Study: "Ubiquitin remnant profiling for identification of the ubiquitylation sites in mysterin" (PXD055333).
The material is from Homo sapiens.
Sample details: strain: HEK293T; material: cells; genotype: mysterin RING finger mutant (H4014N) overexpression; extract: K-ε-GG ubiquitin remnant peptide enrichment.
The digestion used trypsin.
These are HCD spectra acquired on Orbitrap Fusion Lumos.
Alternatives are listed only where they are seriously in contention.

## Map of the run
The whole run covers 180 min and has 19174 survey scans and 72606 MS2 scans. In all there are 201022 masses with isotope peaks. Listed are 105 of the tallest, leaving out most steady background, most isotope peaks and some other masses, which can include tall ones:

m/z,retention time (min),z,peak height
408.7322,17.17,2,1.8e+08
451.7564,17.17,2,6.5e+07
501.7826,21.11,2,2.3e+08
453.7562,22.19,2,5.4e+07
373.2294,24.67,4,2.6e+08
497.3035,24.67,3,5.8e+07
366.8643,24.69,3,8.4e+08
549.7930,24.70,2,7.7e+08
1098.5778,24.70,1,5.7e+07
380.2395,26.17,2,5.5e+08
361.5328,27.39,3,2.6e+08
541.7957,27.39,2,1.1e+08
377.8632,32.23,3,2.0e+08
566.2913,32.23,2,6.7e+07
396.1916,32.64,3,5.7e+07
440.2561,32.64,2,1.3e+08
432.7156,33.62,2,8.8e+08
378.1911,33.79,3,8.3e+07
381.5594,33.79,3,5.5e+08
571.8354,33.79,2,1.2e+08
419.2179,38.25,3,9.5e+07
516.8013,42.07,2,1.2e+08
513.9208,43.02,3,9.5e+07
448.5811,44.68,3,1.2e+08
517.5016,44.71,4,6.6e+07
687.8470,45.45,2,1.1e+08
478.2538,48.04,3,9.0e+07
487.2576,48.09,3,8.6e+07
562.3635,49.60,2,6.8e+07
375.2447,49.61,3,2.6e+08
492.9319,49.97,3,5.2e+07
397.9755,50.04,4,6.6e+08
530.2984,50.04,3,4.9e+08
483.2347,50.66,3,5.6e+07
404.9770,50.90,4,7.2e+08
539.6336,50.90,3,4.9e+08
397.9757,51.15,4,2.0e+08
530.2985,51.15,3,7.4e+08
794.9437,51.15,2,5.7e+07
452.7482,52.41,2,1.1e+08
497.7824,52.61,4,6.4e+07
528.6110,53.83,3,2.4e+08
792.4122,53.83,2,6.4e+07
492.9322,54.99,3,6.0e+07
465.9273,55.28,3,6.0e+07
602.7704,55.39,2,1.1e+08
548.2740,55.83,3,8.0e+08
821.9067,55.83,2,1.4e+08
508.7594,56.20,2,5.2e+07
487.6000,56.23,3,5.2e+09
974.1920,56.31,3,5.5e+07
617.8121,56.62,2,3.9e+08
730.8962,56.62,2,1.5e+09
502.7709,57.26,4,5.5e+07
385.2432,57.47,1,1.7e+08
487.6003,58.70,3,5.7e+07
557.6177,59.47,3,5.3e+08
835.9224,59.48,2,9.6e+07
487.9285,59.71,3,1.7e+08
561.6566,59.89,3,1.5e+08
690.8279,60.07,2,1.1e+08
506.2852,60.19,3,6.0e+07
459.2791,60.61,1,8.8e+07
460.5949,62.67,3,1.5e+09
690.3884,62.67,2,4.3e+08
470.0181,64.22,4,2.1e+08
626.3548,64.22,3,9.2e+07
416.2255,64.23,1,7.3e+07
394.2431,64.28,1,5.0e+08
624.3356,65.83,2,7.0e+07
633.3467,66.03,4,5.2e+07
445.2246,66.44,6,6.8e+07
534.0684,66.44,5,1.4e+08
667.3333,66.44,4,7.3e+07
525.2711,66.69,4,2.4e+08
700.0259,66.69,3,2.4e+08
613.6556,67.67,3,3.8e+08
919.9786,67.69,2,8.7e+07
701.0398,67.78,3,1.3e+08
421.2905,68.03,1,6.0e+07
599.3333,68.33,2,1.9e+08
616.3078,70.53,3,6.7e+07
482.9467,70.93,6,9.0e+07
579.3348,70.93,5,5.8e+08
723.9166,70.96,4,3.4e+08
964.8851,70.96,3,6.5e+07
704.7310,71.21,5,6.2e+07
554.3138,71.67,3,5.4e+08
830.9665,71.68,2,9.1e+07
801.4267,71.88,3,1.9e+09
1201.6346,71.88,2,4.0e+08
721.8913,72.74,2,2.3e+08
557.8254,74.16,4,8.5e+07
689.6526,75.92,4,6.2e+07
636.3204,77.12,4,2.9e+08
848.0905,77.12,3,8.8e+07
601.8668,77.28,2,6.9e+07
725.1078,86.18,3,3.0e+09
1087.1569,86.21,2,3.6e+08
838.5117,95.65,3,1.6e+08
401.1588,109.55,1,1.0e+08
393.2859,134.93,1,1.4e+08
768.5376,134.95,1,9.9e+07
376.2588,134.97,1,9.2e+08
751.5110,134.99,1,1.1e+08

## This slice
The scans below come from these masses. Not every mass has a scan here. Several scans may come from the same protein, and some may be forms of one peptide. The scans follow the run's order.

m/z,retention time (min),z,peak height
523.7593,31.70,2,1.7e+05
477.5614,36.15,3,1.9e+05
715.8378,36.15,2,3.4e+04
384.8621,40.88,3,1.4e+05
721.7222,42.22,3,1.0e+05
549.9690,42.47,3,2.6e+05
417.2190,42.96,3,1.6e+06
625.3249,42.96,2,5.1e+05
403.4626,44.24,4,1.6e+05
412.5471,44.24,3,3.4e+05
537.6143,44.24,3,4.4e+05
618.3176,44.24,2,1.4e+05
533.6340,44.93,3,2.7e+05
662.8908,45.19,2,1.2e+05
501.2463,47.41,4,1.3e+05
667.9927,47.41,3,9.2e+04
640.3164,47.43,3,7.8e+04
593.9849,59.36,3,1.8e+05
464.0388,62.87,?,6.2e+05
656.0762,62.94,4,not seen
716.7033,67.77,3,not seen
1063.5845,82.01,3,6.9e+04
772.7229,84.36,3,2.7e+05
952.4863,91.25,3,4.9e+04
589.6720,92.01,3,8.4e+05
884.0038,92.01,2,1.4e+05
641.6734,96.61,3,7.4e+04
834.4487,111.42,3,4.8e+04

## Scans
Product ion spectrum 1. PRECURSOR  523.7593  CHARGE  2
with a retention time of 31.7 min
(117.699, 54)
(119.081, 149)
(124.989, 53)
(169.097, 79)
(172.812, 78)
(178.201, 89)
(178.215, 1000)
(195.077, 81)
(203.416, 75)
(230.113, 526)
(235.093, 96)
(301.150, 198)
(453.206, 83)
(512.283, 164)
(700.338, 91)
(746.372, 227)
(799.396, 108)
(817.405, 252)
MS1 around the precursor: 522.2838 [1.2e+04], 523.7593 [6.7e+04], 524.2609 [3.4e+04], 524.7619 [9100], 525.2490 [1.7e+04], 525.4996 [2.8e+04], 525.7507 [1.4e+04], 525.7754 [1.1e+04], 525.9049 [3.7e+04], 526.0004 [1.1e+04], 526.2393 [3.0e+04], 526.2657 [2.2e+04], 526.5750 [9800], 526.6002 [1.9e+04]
Rank 1: TQAPTK[GG]ASE (0.90)
Assignments: 169.097 int. AP | 230.113 b2 | 235.093 y2 | 301.150 b3 | 512.283 int. APTK[GG] | 746.372 y6 | 799.396 y7-H2O | 817.405 y7

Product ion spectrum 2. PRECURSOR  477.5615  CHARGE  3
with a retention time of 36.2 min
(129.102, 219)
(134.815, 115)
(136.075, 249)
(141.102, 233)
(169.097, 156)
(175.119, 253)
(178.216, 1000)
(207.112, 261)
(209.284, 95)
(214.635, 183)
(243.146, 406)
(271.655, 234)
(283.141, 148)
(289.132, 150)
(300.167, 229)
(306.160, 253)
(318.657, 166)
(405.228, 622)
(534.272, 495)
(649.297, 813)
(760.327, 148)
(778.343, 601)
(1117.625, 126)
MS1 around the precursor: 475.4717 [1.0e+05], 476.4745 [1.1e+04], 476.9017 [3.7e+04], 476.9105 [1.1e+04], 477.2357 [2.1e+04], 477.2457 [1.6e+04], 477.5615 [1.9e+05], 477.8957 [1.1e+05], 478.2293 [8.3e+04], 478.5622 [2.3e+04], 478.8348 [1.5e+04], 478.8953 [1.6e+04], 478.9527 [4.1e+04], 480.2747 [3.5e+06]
Rank 1: PANK[GG]QEDEVMR (0.99)
Assignments: 141.102 a2 | 169.097 b2 | 175.119 y1 | 283.141 b3 | 289.132 y2-NH3 | 306.160 y2 | 318.657 b5-NH3^2 | 405.228 y3 | 534.272 y4 | 649.297 y5 | 760.327 y6-H2O | 778.343 y6

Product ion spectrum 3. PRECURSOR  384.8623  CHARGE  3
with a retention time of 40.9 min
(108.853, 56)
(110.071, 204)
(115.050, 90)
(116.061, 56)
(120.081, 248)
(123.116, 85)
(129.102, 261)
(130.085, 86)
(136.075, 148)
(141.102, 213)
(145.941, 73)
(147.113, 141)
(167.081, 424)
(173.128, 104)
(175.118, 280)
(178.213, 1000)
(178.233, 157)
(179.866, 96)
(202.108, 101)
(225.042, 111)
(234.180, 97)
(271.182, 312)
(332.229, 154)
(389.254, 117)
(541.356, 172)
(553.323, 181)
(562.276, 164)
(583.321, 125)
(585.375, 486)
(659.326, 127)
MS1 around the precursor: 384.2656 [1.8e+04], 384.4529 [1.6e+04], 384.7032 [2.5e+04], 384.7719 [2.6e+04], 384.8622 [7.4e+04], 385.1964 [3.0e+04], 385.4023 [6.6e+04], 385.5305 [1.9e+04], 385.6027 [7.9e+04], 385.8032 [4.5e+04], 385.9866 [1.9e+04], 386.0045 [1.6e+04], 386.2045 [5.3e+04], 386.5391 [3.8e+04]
Rank 1: none found

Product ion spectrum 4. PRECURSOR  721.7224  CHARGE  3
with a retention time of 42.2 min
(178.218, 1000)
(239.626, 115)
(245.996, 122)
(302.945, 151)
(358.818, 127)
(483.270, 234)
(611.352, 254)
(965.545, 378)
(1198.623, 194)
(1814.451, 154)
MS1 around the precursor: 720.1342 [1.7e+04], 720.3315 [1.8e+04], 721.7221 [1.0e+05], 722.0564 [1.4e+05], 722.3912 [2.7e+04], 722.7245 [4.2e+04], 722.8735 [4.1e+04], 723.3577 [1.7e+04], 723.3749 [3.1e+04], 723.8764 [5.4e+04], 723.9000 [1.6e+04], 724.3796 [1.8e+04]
Rank 1: AK[GG]DQTKAQAAAPASVPAQAPK (0.30); else AKDQTK[GG]AQAAAPASVPAQAPK (0.30); else something else (0.40)
Too few site-determining ions to place the modification firmly.
Assignments (first sequence): 483.270 y10^2 | 611.352 y6 | 965.545 y10 | 1198.623 b11

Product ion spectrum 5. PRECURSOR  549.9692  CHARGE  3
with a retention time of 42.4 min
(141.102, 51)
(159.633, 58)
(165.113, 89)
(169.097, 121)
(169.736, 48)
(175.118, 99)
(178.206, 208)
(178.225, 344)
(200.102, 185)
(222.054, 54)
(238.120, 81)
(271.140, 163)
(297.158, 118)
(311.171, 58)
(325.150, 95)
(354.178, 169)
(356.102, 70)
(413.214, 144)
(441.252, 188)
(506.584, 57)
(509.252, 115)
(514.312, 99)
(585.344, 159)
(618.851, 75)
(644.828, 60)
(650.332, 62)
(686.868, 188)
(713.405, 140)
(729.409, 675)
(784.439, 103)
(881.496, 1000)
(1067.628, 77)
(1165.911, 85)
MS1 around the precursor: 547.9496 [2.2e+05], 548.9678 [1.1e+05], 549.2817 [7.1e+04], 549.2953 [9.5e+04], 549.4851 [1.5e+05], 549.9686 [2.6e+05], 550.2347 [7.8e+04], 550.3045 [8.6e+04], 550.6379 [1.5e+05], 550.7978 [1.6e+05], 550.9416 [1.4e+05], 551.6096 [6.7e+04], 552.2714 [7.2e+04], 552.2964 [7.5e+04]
Rank 1: AQAAAPASVPAQAPK[GG]R (0.99)
Assignments: 141.102 int. AP-CO | 169.097 int. AP | 175.118 y1 | 200.102 b2 | 271.140 b3 | 297.158 int. PAQ | 311.171 int. AAAP | 325.150 b4-NH3 | 413.214 b5 | 441.252 y7^2 | 514.312 y3 | 585.344 y4 | 650.332 b8-H2O | 713.405 y5 | 784.439 y6 | 881.496 y7

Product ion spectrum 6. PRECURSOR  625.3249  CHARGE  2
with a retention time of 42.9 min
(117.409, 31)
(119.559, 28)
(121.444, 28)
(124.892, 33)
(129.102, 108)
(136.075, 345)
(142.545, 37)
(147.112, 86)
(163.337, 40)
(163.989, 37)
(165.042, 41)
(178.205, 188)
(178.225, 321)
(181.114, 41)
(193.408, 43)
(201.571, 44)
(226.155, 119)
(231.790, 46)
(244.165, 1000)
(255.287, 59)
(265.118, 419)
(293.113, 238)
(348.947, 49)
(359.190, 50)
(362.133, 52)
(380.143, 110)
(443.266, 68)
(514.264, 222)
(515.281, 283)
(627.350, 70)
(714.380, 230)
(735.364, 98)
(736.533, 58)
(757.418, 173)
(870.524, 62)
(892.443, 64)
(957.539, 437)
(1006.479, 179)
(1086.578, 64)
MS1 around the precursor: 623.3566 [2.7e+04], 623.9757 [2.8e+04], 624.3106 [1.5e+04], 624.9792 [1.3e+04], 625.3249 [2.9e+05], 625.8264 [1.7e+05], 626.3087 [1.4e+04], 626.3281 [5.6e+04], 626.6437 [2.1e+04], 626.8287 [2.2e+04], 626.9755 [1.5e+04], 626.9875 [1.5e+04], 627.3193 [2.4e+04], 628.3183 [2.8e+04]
Rank 1: YESLK[GG]GVDPK (0.99)
Assignments: 129.102 y1-H2O | 136.075 immonium Y | 147.112 y1 | 226.155 y2-H2O | 244.165 y2 | 265.118 a2 | 293.113 b2 | 359.190 y3 | 362.133 b3-H2O | 380.143 b3 | 514.264 int. K[GG]GVD | 515.281 y5 | 735.364 b5 | 757.418 y6 | 957.539 y8 | 1006.479 b8 | 1086.578 y9

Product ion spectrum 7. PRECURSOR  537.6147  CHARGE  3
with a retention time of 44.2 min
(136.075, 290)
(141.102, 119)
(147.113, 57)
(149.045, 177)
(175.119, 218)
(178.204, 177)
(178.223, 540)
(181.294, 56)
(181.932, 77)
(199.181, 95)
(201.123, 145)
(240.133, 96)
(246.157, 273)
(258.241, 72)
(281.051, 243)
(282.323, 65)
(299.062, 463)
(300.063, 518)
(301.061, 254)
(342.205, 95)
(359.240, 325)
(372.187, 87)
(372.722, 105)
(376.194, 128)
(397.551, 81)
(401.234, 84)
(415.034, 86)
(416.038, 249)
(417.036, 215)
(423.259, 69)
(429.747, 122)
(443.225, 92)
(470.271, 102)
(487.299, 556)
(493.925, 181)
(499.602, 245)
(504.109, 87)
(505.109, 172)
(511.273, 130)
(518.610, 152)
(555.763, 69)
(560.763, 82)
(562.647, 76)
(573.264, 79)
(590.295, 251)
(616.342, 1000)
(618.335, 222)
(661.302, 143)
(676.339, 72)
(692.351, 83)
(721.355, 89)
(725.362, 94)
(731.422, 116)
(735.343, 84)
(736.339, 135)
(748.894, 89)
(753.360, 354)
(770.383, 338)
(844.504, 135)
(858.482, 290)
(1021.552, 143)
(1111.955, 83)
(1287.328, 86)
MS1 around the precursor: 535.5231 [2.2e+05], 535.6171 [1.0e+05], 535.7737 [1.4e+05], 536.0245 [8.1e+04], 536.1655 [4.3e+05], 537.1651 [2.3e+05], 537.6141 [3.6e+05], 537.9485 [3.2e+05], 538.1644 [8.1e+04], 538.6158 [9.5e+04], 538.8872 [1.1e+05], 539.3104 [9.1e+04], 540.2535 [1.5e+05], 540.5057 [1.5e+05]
Rank 1: KQDAFYK[GG]EQLAR (0.99)
Assignments: 136.075 immonium Y | 175.119 y1 | 240.133 b2-NH3 | 246.157 y2 | 359.240 y3 | 372.187 b3 | 429.747 y6^2 | 443.225 b4 | 470.271 y4-NH3 | 487.299 y4 | 511.273 y7^2 | 573.264 b5-NH3 | 590.295 b5 | 616.342 y5 | 725.362 a6 | 735.343 b6-H2O | 736.339 b6-NH3 | 753.360 b6 | 858.482 y6 | 1021.552 y7

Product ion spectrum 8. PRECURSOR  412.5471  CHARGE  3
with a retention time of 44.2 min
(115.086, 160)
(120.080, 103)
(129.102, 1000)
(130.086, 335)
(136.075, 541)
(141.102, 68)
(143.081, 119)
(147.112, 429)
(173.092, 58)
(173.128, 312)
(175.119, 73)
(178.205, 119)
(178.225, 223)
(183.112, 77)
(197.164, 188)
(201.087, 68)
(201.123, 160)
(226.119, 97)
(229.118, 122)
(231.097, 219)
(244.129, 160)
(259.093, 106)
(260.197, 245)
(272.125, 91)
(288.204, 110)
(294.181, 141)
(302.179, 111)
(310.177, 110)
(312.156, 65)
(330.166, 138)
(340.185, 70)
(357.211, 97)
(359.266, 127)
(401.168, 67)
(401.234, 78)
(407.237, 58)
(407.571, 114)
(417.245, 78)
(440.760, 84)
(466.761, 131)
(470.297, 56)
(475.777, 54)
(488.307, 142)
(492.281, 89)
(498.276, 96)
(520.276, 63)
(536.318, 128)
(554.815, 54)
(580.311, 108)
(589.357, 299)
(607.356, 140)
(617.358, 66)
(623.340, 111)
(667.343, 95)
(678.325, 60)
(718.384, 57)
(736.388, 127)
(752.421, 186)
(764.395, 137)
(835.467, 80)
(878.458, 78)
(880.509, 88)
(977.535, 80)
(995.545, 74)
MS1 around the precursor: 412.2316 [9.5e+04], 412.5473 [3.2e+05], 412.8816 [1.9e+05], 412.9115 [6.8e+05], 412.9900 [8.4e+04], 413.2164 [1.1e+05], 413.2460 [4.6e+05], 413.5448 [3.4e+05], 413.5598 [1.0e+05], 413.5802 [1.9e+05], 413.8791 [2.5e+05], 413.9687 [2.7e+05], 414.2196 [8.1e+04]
Rank 1: AAEEVEAK[GG]FK (0.99)
Assignments: 115.086 a2 | 120.080 immonium F | 129.102 y1-H2O | 130.086 y1-NH3 | 143.081 b2 | 147.112 y1 | 244.129 a3 | 272.125 b3 | 294.181 y2 | 401.168 b4 | 536.318 y3 | 607.356 y4 | 718.384 y5-H2O | 736.388 y5 | 835.467 y6
Likely co-fragmented peptide: KIDKYTEVLK [z=3] - 260.197 y2 | 357.211 b3 | 359.266 y3 | 488.307 y4 | 589.357 y5 | 752.421 y6 | 878.458 b7 | 880.509 y7 | 977.535 b8 | 995.545 y8

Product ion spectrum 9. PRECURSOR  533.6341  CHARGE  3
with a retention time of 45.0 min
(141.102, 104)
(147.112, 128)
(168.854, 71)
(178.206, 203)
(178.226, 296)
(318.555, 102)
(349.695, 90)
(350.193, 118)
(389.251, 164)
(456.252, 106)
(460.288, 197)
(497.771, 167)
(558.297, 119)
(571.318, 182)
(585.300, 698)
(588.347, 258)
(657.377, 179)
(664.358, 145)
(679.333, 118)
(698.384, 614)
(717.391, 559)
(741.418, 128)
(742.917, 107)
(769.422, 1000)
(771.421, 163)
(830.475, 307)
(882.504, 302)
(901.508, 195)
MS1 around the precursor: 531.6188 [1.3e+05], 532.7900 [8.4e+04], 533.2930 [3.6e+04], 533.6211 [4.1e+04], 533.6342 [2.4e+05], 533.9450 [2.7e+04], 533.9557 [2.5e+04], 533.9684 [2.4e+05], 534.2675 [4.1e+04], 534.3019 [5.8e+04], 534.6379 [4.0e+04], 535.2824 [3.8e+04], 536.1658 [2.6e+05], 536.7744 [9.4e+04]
Rank 1: RVAEELALEQAK[GG]K (0.95)
Assignments: 147.112 y1 | 349.695 b6^2 | 350.193 y5-H2O^2 | 389.251 y2 | 456.252 b4 | 460.288 y3 | 571.318 y4-NH3 | 585.300 b5 | 588.347 y4 | 698.384 b6 | 717.391 y5 | 769.422 b7 | 830.475 y6 | 882.504 b8 | 901.508 y7

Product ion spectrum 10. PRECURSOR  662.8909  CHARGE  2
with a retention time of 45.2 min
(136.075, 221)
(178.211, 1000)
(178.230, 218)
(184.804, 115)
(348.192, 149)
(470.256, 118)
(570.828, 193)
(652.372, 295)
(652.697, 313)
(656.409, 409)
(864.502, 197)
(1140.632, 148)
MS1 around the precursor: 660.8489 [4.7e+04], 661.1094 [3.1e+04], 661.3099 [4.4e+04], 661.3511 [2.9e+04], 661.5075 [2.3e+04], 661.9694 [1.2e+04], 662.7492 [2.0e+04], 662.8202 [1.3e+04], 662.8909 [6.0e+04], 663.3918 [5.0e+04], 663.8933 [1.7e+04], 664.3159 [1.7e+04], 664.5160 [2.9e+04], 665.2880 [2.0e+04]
Rank 1: LAYIAHPK[GG]LGK (0.70); else LAYIAHPKLGK[GG] (0.20)
Too few site-determining ions to place the modification firmly.
Assignments (first sequence): 136.075 immonium Y | 348.192 b3 | 570.828 y9^2 | 656.409 y5 | 864.502 y7

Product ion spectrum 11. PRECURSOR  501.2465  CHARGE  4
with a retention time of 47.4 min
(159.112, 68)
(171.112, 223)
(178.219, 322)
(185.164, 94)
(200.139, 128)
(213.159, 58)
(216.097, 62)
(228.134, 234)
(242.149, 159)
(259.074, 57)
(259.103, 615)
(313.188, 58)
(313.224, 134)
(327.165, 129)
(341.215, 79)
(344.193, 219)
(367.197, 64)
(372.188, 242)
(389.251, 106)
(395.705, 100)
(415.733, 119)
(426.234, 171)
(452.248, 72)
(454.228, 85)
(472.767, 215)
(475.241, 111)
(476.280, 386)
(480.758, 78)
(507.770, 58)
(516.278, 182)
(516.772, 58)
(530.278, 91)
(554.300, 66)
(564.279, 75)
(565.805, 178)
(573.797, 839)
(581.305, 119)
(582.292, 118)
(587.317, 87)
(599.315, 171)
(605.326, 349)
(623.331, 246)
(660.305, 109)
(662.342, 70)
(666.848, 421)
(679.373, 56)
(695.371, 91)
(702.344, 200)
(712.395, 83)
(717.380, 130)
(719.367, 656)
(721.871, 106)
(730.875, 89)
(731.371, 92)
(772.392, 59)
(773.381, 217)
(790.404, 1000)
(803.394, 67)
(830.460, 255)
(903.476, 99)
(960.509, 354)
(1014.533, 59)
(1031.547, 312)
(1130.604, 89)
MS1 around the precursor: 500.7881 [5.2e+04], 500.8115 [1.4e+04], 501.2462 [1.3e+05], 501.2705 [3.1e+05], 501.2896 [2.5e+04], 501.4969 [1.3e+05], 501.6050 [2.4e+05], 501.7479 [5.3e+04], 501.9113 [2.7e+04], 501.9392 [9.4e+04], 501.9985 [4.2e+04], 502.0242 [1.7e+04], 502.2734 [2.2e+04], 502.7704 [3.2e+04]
Rank 1: YSGAYGASVSDEELK[GG]RR (0.90)
Assignments: 472.767 y6^2 | 530.278 y7^2 | 573.797 y8^2 | 623.331 y9^2 | 666.848 y10^2 | 721.871 y12-H2O^2 | 730.875 y12^2 | 731.371 y12^2+i | 803.394 y13-H2O^2

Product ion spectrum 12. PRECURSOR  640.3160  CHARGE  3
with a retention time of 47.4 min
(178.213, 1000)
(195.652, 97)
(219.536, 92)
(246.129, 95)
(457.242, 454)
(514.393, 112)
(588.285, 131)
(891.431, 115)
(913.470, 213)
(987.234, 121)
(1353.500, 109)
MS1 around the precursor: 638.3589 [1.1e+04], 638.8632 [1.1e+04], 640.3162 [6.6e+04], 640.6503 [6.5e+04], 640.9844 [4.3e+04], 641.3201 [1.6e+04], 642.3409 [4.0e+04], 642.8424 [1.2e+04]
Rank 1: LC[Carbamidomethyl]EK[GG]VFDPQNDKPSK (0.60); else something else (0.40)
Assignments: 246.129 a2 | 457.242 y8^2 | 588.285 y10^2 | 891.431 b6 | 913.470 y8

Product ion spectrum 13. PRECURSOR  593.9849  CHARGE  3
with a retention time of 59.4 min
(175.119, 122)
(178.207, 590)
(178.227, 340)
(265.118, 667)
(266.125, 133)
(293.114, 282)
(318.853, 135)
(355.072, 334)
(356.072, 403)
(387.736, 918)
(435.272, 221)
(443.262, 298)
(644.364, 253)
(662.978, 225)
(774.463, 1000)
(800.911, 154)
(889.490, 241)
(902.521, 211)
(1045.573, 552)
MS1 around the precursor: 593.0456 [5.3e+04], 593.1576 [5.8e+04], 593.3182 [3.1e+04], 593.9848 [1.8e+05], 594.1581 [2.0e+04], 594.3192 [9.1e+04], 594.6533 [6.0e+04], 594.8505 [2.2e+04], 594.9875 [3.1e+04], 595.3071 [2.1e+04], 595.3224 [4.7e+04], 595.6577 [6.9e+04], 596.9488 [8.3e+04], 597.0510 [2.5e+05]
Against scan 6, this peptide measures about 530.30 Da heavier. Shared peaks include scan 6's b2. Moved by the same mass: that scan's y2 to 774.463 (y5 here), y3 to 889.490 (y6 here), y5 to 1045.573 (y8 here).
Rank 1: YESLK[GG]GVDPK[GG]FLR (0.90)
Assignments: 175.119 y1 | 265.118 a2 | 293.114 b2 | 387.736 y5^2 | 435.272 y3 | 443.262 int. SLK[GG] | 644.364 y9^2 | 774.463 y5 | 889.490 y6 | 1045.573 y8

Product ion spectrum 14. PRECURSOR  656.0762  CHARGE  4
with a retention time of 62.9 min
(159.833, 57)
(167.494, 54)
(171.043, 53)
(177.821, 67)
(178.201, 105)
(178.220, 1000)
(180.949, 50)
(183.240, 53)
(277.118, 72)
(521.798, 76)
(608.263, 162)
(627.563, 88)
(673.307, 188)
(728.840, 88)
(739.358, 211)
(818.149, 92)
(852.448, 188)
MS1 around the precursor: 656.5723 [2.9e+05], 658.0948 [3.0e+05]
Rank 1: RYESHPVC[Carbamidomethyl]ADLQAK[GG]ILQC[Carbamidomethyl]YR (0.90)
Assignments: 608.263 b10^2 | 673.307 b5 | 728.840 b12^2 | 739.358 y5 | 852.448 y6

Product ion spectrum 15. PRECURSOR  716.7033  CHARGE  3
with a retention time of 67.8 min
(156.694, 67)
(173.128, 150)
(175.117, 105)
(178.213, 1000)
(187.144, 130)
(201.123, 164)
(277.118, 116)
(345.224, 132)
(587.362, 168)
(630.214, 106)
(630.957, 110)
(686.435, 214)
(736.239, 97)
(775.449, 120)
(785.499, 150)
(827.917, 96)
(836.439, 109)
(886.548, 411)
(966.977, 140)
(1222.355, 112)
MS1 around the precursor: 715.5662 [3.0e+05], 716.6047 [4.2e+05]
Rank 1: VTFEADENENITVVK[GG]GIR (0.90)
Assignments: 173.128 a2 | 175.117 y1 | 201.123 b2 | 277.118 int. FE | 345.224 y3 | 587.362 y4 | 686.435 y5 | 785.499 y6 | 827.917 y14-NH3^2 | 836.439 y14^2 | 886.548 y7

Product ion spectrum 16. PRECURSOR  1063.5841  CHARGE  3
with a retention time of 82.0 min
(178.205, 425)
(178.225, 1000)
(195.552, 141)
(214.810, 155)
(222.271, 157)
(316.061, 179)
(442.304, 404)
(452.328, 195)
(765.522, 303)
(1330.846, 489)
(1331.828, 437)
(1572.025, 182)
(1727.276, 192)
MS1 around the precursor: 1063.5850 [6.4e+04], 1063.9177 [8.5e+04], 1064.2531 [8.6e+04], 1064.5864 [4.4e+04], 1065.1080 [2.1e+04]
Rank 1: EGSTQQLQTTSPK[GG]VMQPLVQQPILPVVK (0.60); else something else (0.40)
Assignments: 442.304 y4 | 765.522 y7 | 1330.846 y12

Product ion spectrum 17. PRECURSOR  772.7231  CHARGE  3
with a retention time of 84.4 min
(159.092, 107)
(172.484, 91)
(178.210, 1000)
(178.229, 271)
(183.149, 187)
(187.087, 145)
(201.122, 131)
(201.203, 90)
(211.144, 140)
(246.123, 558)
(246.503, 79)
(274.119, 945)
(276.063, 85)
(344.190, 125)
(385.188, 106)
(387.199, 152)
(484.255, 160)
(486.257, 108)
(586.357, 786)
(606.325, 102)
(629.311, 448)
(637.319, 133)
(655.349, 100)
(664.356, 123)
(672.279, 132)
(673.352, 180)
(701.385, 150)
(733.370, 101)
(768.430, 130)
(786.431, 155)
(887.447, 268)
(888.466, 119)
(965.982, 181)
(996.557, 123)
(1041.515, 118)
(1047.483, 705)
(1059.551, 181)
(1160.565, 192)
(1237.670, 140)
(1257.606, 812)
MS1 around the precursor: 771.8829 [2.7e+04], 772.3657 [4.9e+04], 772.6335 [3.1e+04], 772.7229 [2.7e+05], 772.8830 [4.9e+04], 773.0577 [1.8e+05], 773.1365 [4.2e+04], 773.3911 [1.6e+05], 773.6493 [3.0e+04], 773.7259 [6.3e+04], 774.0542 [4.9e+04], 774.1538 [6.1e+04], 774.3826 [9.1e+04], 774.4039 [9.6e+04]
Rank 1: SWLSK[GG]TLEPIC[Carbamidomethyl]DADPSALAK (0.90)
Assignments: 159.092 immonium W | 183.149 int. PI-CO | 201.122 y2-NH3 | 211.144 int. PI | 246.123 a2 | 274.119 b2 | 276.063 int. C[Carbamidomethyl]D | 387.199 b3 | 586.357 y6 | 629.311 y12^2 | 701.385 y7 | 887.447 y9 | 1047.483 y10 | 1059.551 b8 | 1160.565 y11 | 1257.606 y12

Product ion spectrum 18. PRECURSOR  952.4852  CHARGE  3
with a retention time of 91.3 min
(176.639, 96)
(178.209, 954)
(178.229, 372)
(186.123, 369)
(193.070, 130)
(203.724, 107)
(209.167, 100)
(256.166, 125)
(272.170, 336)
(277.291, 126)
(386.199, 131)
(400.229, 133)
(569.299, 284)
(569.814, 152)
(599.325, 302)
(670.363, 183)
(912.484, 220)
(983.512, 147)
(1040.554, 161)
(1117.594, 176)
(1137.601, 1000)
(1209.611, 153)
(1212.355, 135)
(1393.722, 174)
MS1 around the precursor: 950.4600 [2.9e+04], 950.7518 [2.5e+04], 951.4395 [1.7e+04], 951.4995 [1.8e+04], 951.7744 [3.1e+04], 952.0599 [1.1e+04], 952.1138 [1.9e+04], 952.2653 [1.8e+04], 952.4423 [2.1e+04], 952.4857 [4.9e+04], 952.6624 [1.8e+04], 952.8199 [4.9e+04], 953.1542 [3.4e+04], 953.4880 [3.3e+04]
Rank 1: NVFDFLNEK[GG]LQGQAPGALEAGAAPAGR (0.90)
Assignments: 186.123 a2 | 400.229 y4 | 569.299 y13^2 | 599.325 y7 | 670.363 y8 | 912.484 y10 | 983.512 y11 | 1040.554 y12 | 1137.601 y13 | 1393.722 y16

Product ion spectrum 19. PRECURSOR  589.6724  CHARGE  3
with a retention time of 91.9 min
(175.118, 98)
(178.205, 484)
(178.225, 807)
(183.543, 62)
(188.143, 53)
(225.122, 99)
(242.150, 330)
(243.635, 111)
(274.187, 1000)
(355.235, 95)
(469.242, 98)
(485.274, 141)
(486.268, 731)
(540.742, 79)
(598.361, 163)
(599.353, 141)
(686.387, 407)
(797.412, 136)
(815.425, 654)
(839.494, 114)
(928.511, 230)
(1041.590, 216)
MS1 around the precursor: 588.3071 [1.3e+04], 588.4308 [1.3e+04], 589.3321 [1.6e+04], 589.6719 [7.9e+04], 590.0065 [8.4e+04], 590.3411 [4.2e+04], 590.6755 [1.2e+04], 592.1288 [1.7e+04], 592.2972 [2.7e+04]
Rank 1: LQLEK[GG]LLESLPDVR (0.99)
Assignments: 175.118 y1 | 225.122 b2-NH3 | 242.150 b2 | 243.635 y4^2 | 274.187 y2 | 355.235 b3 | 469.242 y4-NH3 | 485.274 int. LEK[GG] | 486.268 y4 | 599.353 y5 | 686.387 y6 | 797.412 y7-H2O | 815.425 y7 | 839.494 b6 | 928.511 y8 | 1041.590 y9

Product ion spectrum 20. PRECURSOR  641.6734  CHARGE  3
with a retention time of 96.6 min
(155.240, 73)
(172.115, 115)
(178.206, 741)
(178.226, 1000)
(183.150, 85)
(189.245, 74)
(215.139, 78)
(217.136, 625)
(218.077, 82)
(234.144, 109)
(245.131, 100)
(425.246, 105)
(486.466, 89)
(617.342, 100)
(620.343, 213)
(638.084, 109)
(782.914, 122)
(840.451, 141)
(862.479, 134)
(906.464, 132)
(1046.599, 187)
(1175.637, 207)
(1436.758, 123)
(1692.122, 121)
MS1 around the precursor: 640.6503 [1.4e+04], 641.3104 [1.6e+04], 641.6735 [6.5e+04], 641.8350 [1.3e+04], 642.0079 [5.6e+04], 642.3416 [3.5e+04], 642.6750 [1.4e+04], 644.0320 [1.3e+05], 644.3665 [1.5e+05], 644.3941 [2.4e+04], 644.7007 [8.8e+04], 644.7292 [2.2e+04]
Rank 1: MIIENFEALK[GG]SWLSK (0.99)
Assignments: 217.136 a2 | 234.144 y2 | 245.131 b2 | 620.343 y5 | 862.479 y6 | 1046.599 y8 | 1175.637 y9 | 1436.758 y11

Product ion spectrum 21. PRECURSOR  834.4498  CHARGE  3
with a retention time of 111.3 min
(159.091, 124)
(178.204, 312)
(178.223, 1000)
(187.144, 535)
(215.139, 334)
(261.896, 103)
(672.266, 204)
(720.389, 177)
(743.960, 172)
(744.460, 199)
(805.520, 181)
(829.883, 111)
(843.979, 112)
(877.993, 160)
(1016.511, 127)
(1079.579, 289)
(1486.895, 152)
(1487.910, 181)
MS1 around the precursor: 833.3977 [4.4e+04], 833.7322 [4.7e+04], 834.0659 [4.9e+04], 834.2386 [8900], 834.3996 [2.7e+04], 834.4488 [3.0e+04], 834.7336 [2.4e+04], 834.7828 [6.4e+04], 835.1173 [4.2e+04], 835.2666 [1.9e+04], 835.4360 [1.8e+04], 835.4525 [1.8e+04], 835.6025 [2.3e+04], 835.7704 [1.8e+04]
Rank 1: TLEPIC[Carbamidomethyl]DADPSALAK[GG]YVLALVK (0.55); else something else (0.45)
Assignments: 187.144 a2 | 215.139 b2 | 672.266 int. PIC[Carbamidomethyl]DAD | 743.960 y13^2 | 744.460 y13^2+i | 805.520 y7 | 1079.579 y19^2 | 1486.895 y13 | 1487.910 y13+i

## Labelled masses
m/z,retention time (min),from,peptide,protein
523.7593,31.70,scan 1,TQAPTK[GG]ASE,RPL29
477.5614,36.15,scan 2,PANK[GG]QEDEVMR,ARPC3
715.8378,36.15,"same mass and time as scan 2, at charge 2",PANK[GG]QEDEVMR,ARPC3
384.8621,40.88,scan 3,not assigned,-
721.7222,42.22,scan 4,AK[GG]DQTKAQAAAPASVPAQAPK (only a guess),"RPL29, if the peptide is right"
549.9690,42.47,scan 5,AQAAAPASVPAQAPK[GG]R,RPL29
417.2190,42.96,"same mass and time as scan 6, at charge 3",YESLK[GG]GVDPK,RPL29
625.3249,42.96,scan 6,YESLK[GG]GVDPK,RPL29
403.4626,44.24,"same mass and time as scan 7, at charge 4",KQDAFYK[GG]EQLAR,CHCHD3
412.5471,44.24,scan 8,AAEEVEAK[GG]FK,CHCHD3
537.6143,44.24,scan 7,KQDAFYK[GG]EQLAR,CHCHD3
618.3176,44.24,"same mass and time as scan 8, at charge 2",AAEEVEAK[GG]FK,CHCHD3
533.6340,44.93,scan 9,RVAEELALEQAK[GG]K,CHCHD3
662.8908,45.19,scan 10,LAYIAHPK[GG]LGK (site uncertain),RPL29
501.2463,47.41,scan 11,YSGAYGASVSDEELK[GG]RR,CHCHD3
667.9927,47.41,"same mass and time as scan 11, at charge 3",YSGAYGASVSDEELK[GG]RR,CHCHD3
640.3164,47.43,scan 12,LC[Carbamidomethyl]EK[GG]VFDPQNDKPSK (uncertain),"ARPC3, if the peptide is right"
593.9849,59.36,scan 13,YESLK[GG]GVDPK[GG]FLR,RPL29
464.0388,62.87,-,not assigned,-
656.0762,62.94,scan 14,RYESHPVC[Carbamidomethyl]ADLQAK[GG]ILQC[Carbamidomethyl]YR,CHCHD3
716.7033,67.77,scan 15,VTFEADENENITVVK[GG]GIR,CHCHD3
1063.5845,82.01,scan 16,EGSTQQLQTTSPK[GG]VMQPLVQQPILPVVK (uncertain),"RBM26, if the peptide is right"
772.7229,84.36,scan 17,SWLSK[GG]TLEPIC[Carbamidomethyl]DADPSALAK,RBM26
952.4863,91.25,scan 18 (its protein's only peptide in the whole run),NVFDFLNEK[GG]LQGQAPGALEAGAAPAGR,ZGPAT (rests on one peptide)
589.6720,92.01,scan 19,LQLEK[GG]LLESLPDVR,MERTK
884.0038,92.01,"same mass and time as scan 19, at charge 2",LQLEK[GG]LLESLPDVR,MERTK
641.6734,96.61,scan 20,MIIENFEALK[GG]SWLSK,RBM26
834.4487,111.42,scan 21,TLEPIC[Carbamidomethyl]DADPSALAK[GG]YVLALVK (uncertain),"RBM26, if the peptide is right"

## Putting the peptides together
- Scans 1, 5, 6, 10 and 13: 5 peptides of Large ribosomal subunit protein eL29 (RPL29, P47914). These scans cover residues 29-41, 96-106 and 135-159 of its 159 residues. Scan 4 may belong here too.
- Scans 7, 8, 9, 11, 14 and 15: 6 peptides of MICOS complex subunit MIC19 (CHCHD3, Q9NX63). These scans cover residues 10-27, 49-77, 136-147 and 166-195 of its 227 residues.
- Scans 17 and 20: 2 peptides of RNA-binding protein 26 (RBM26, Q5T8P6). These scans cover residues 5-34 of its 1007 residues. Scans 16 and 21 may belong here too.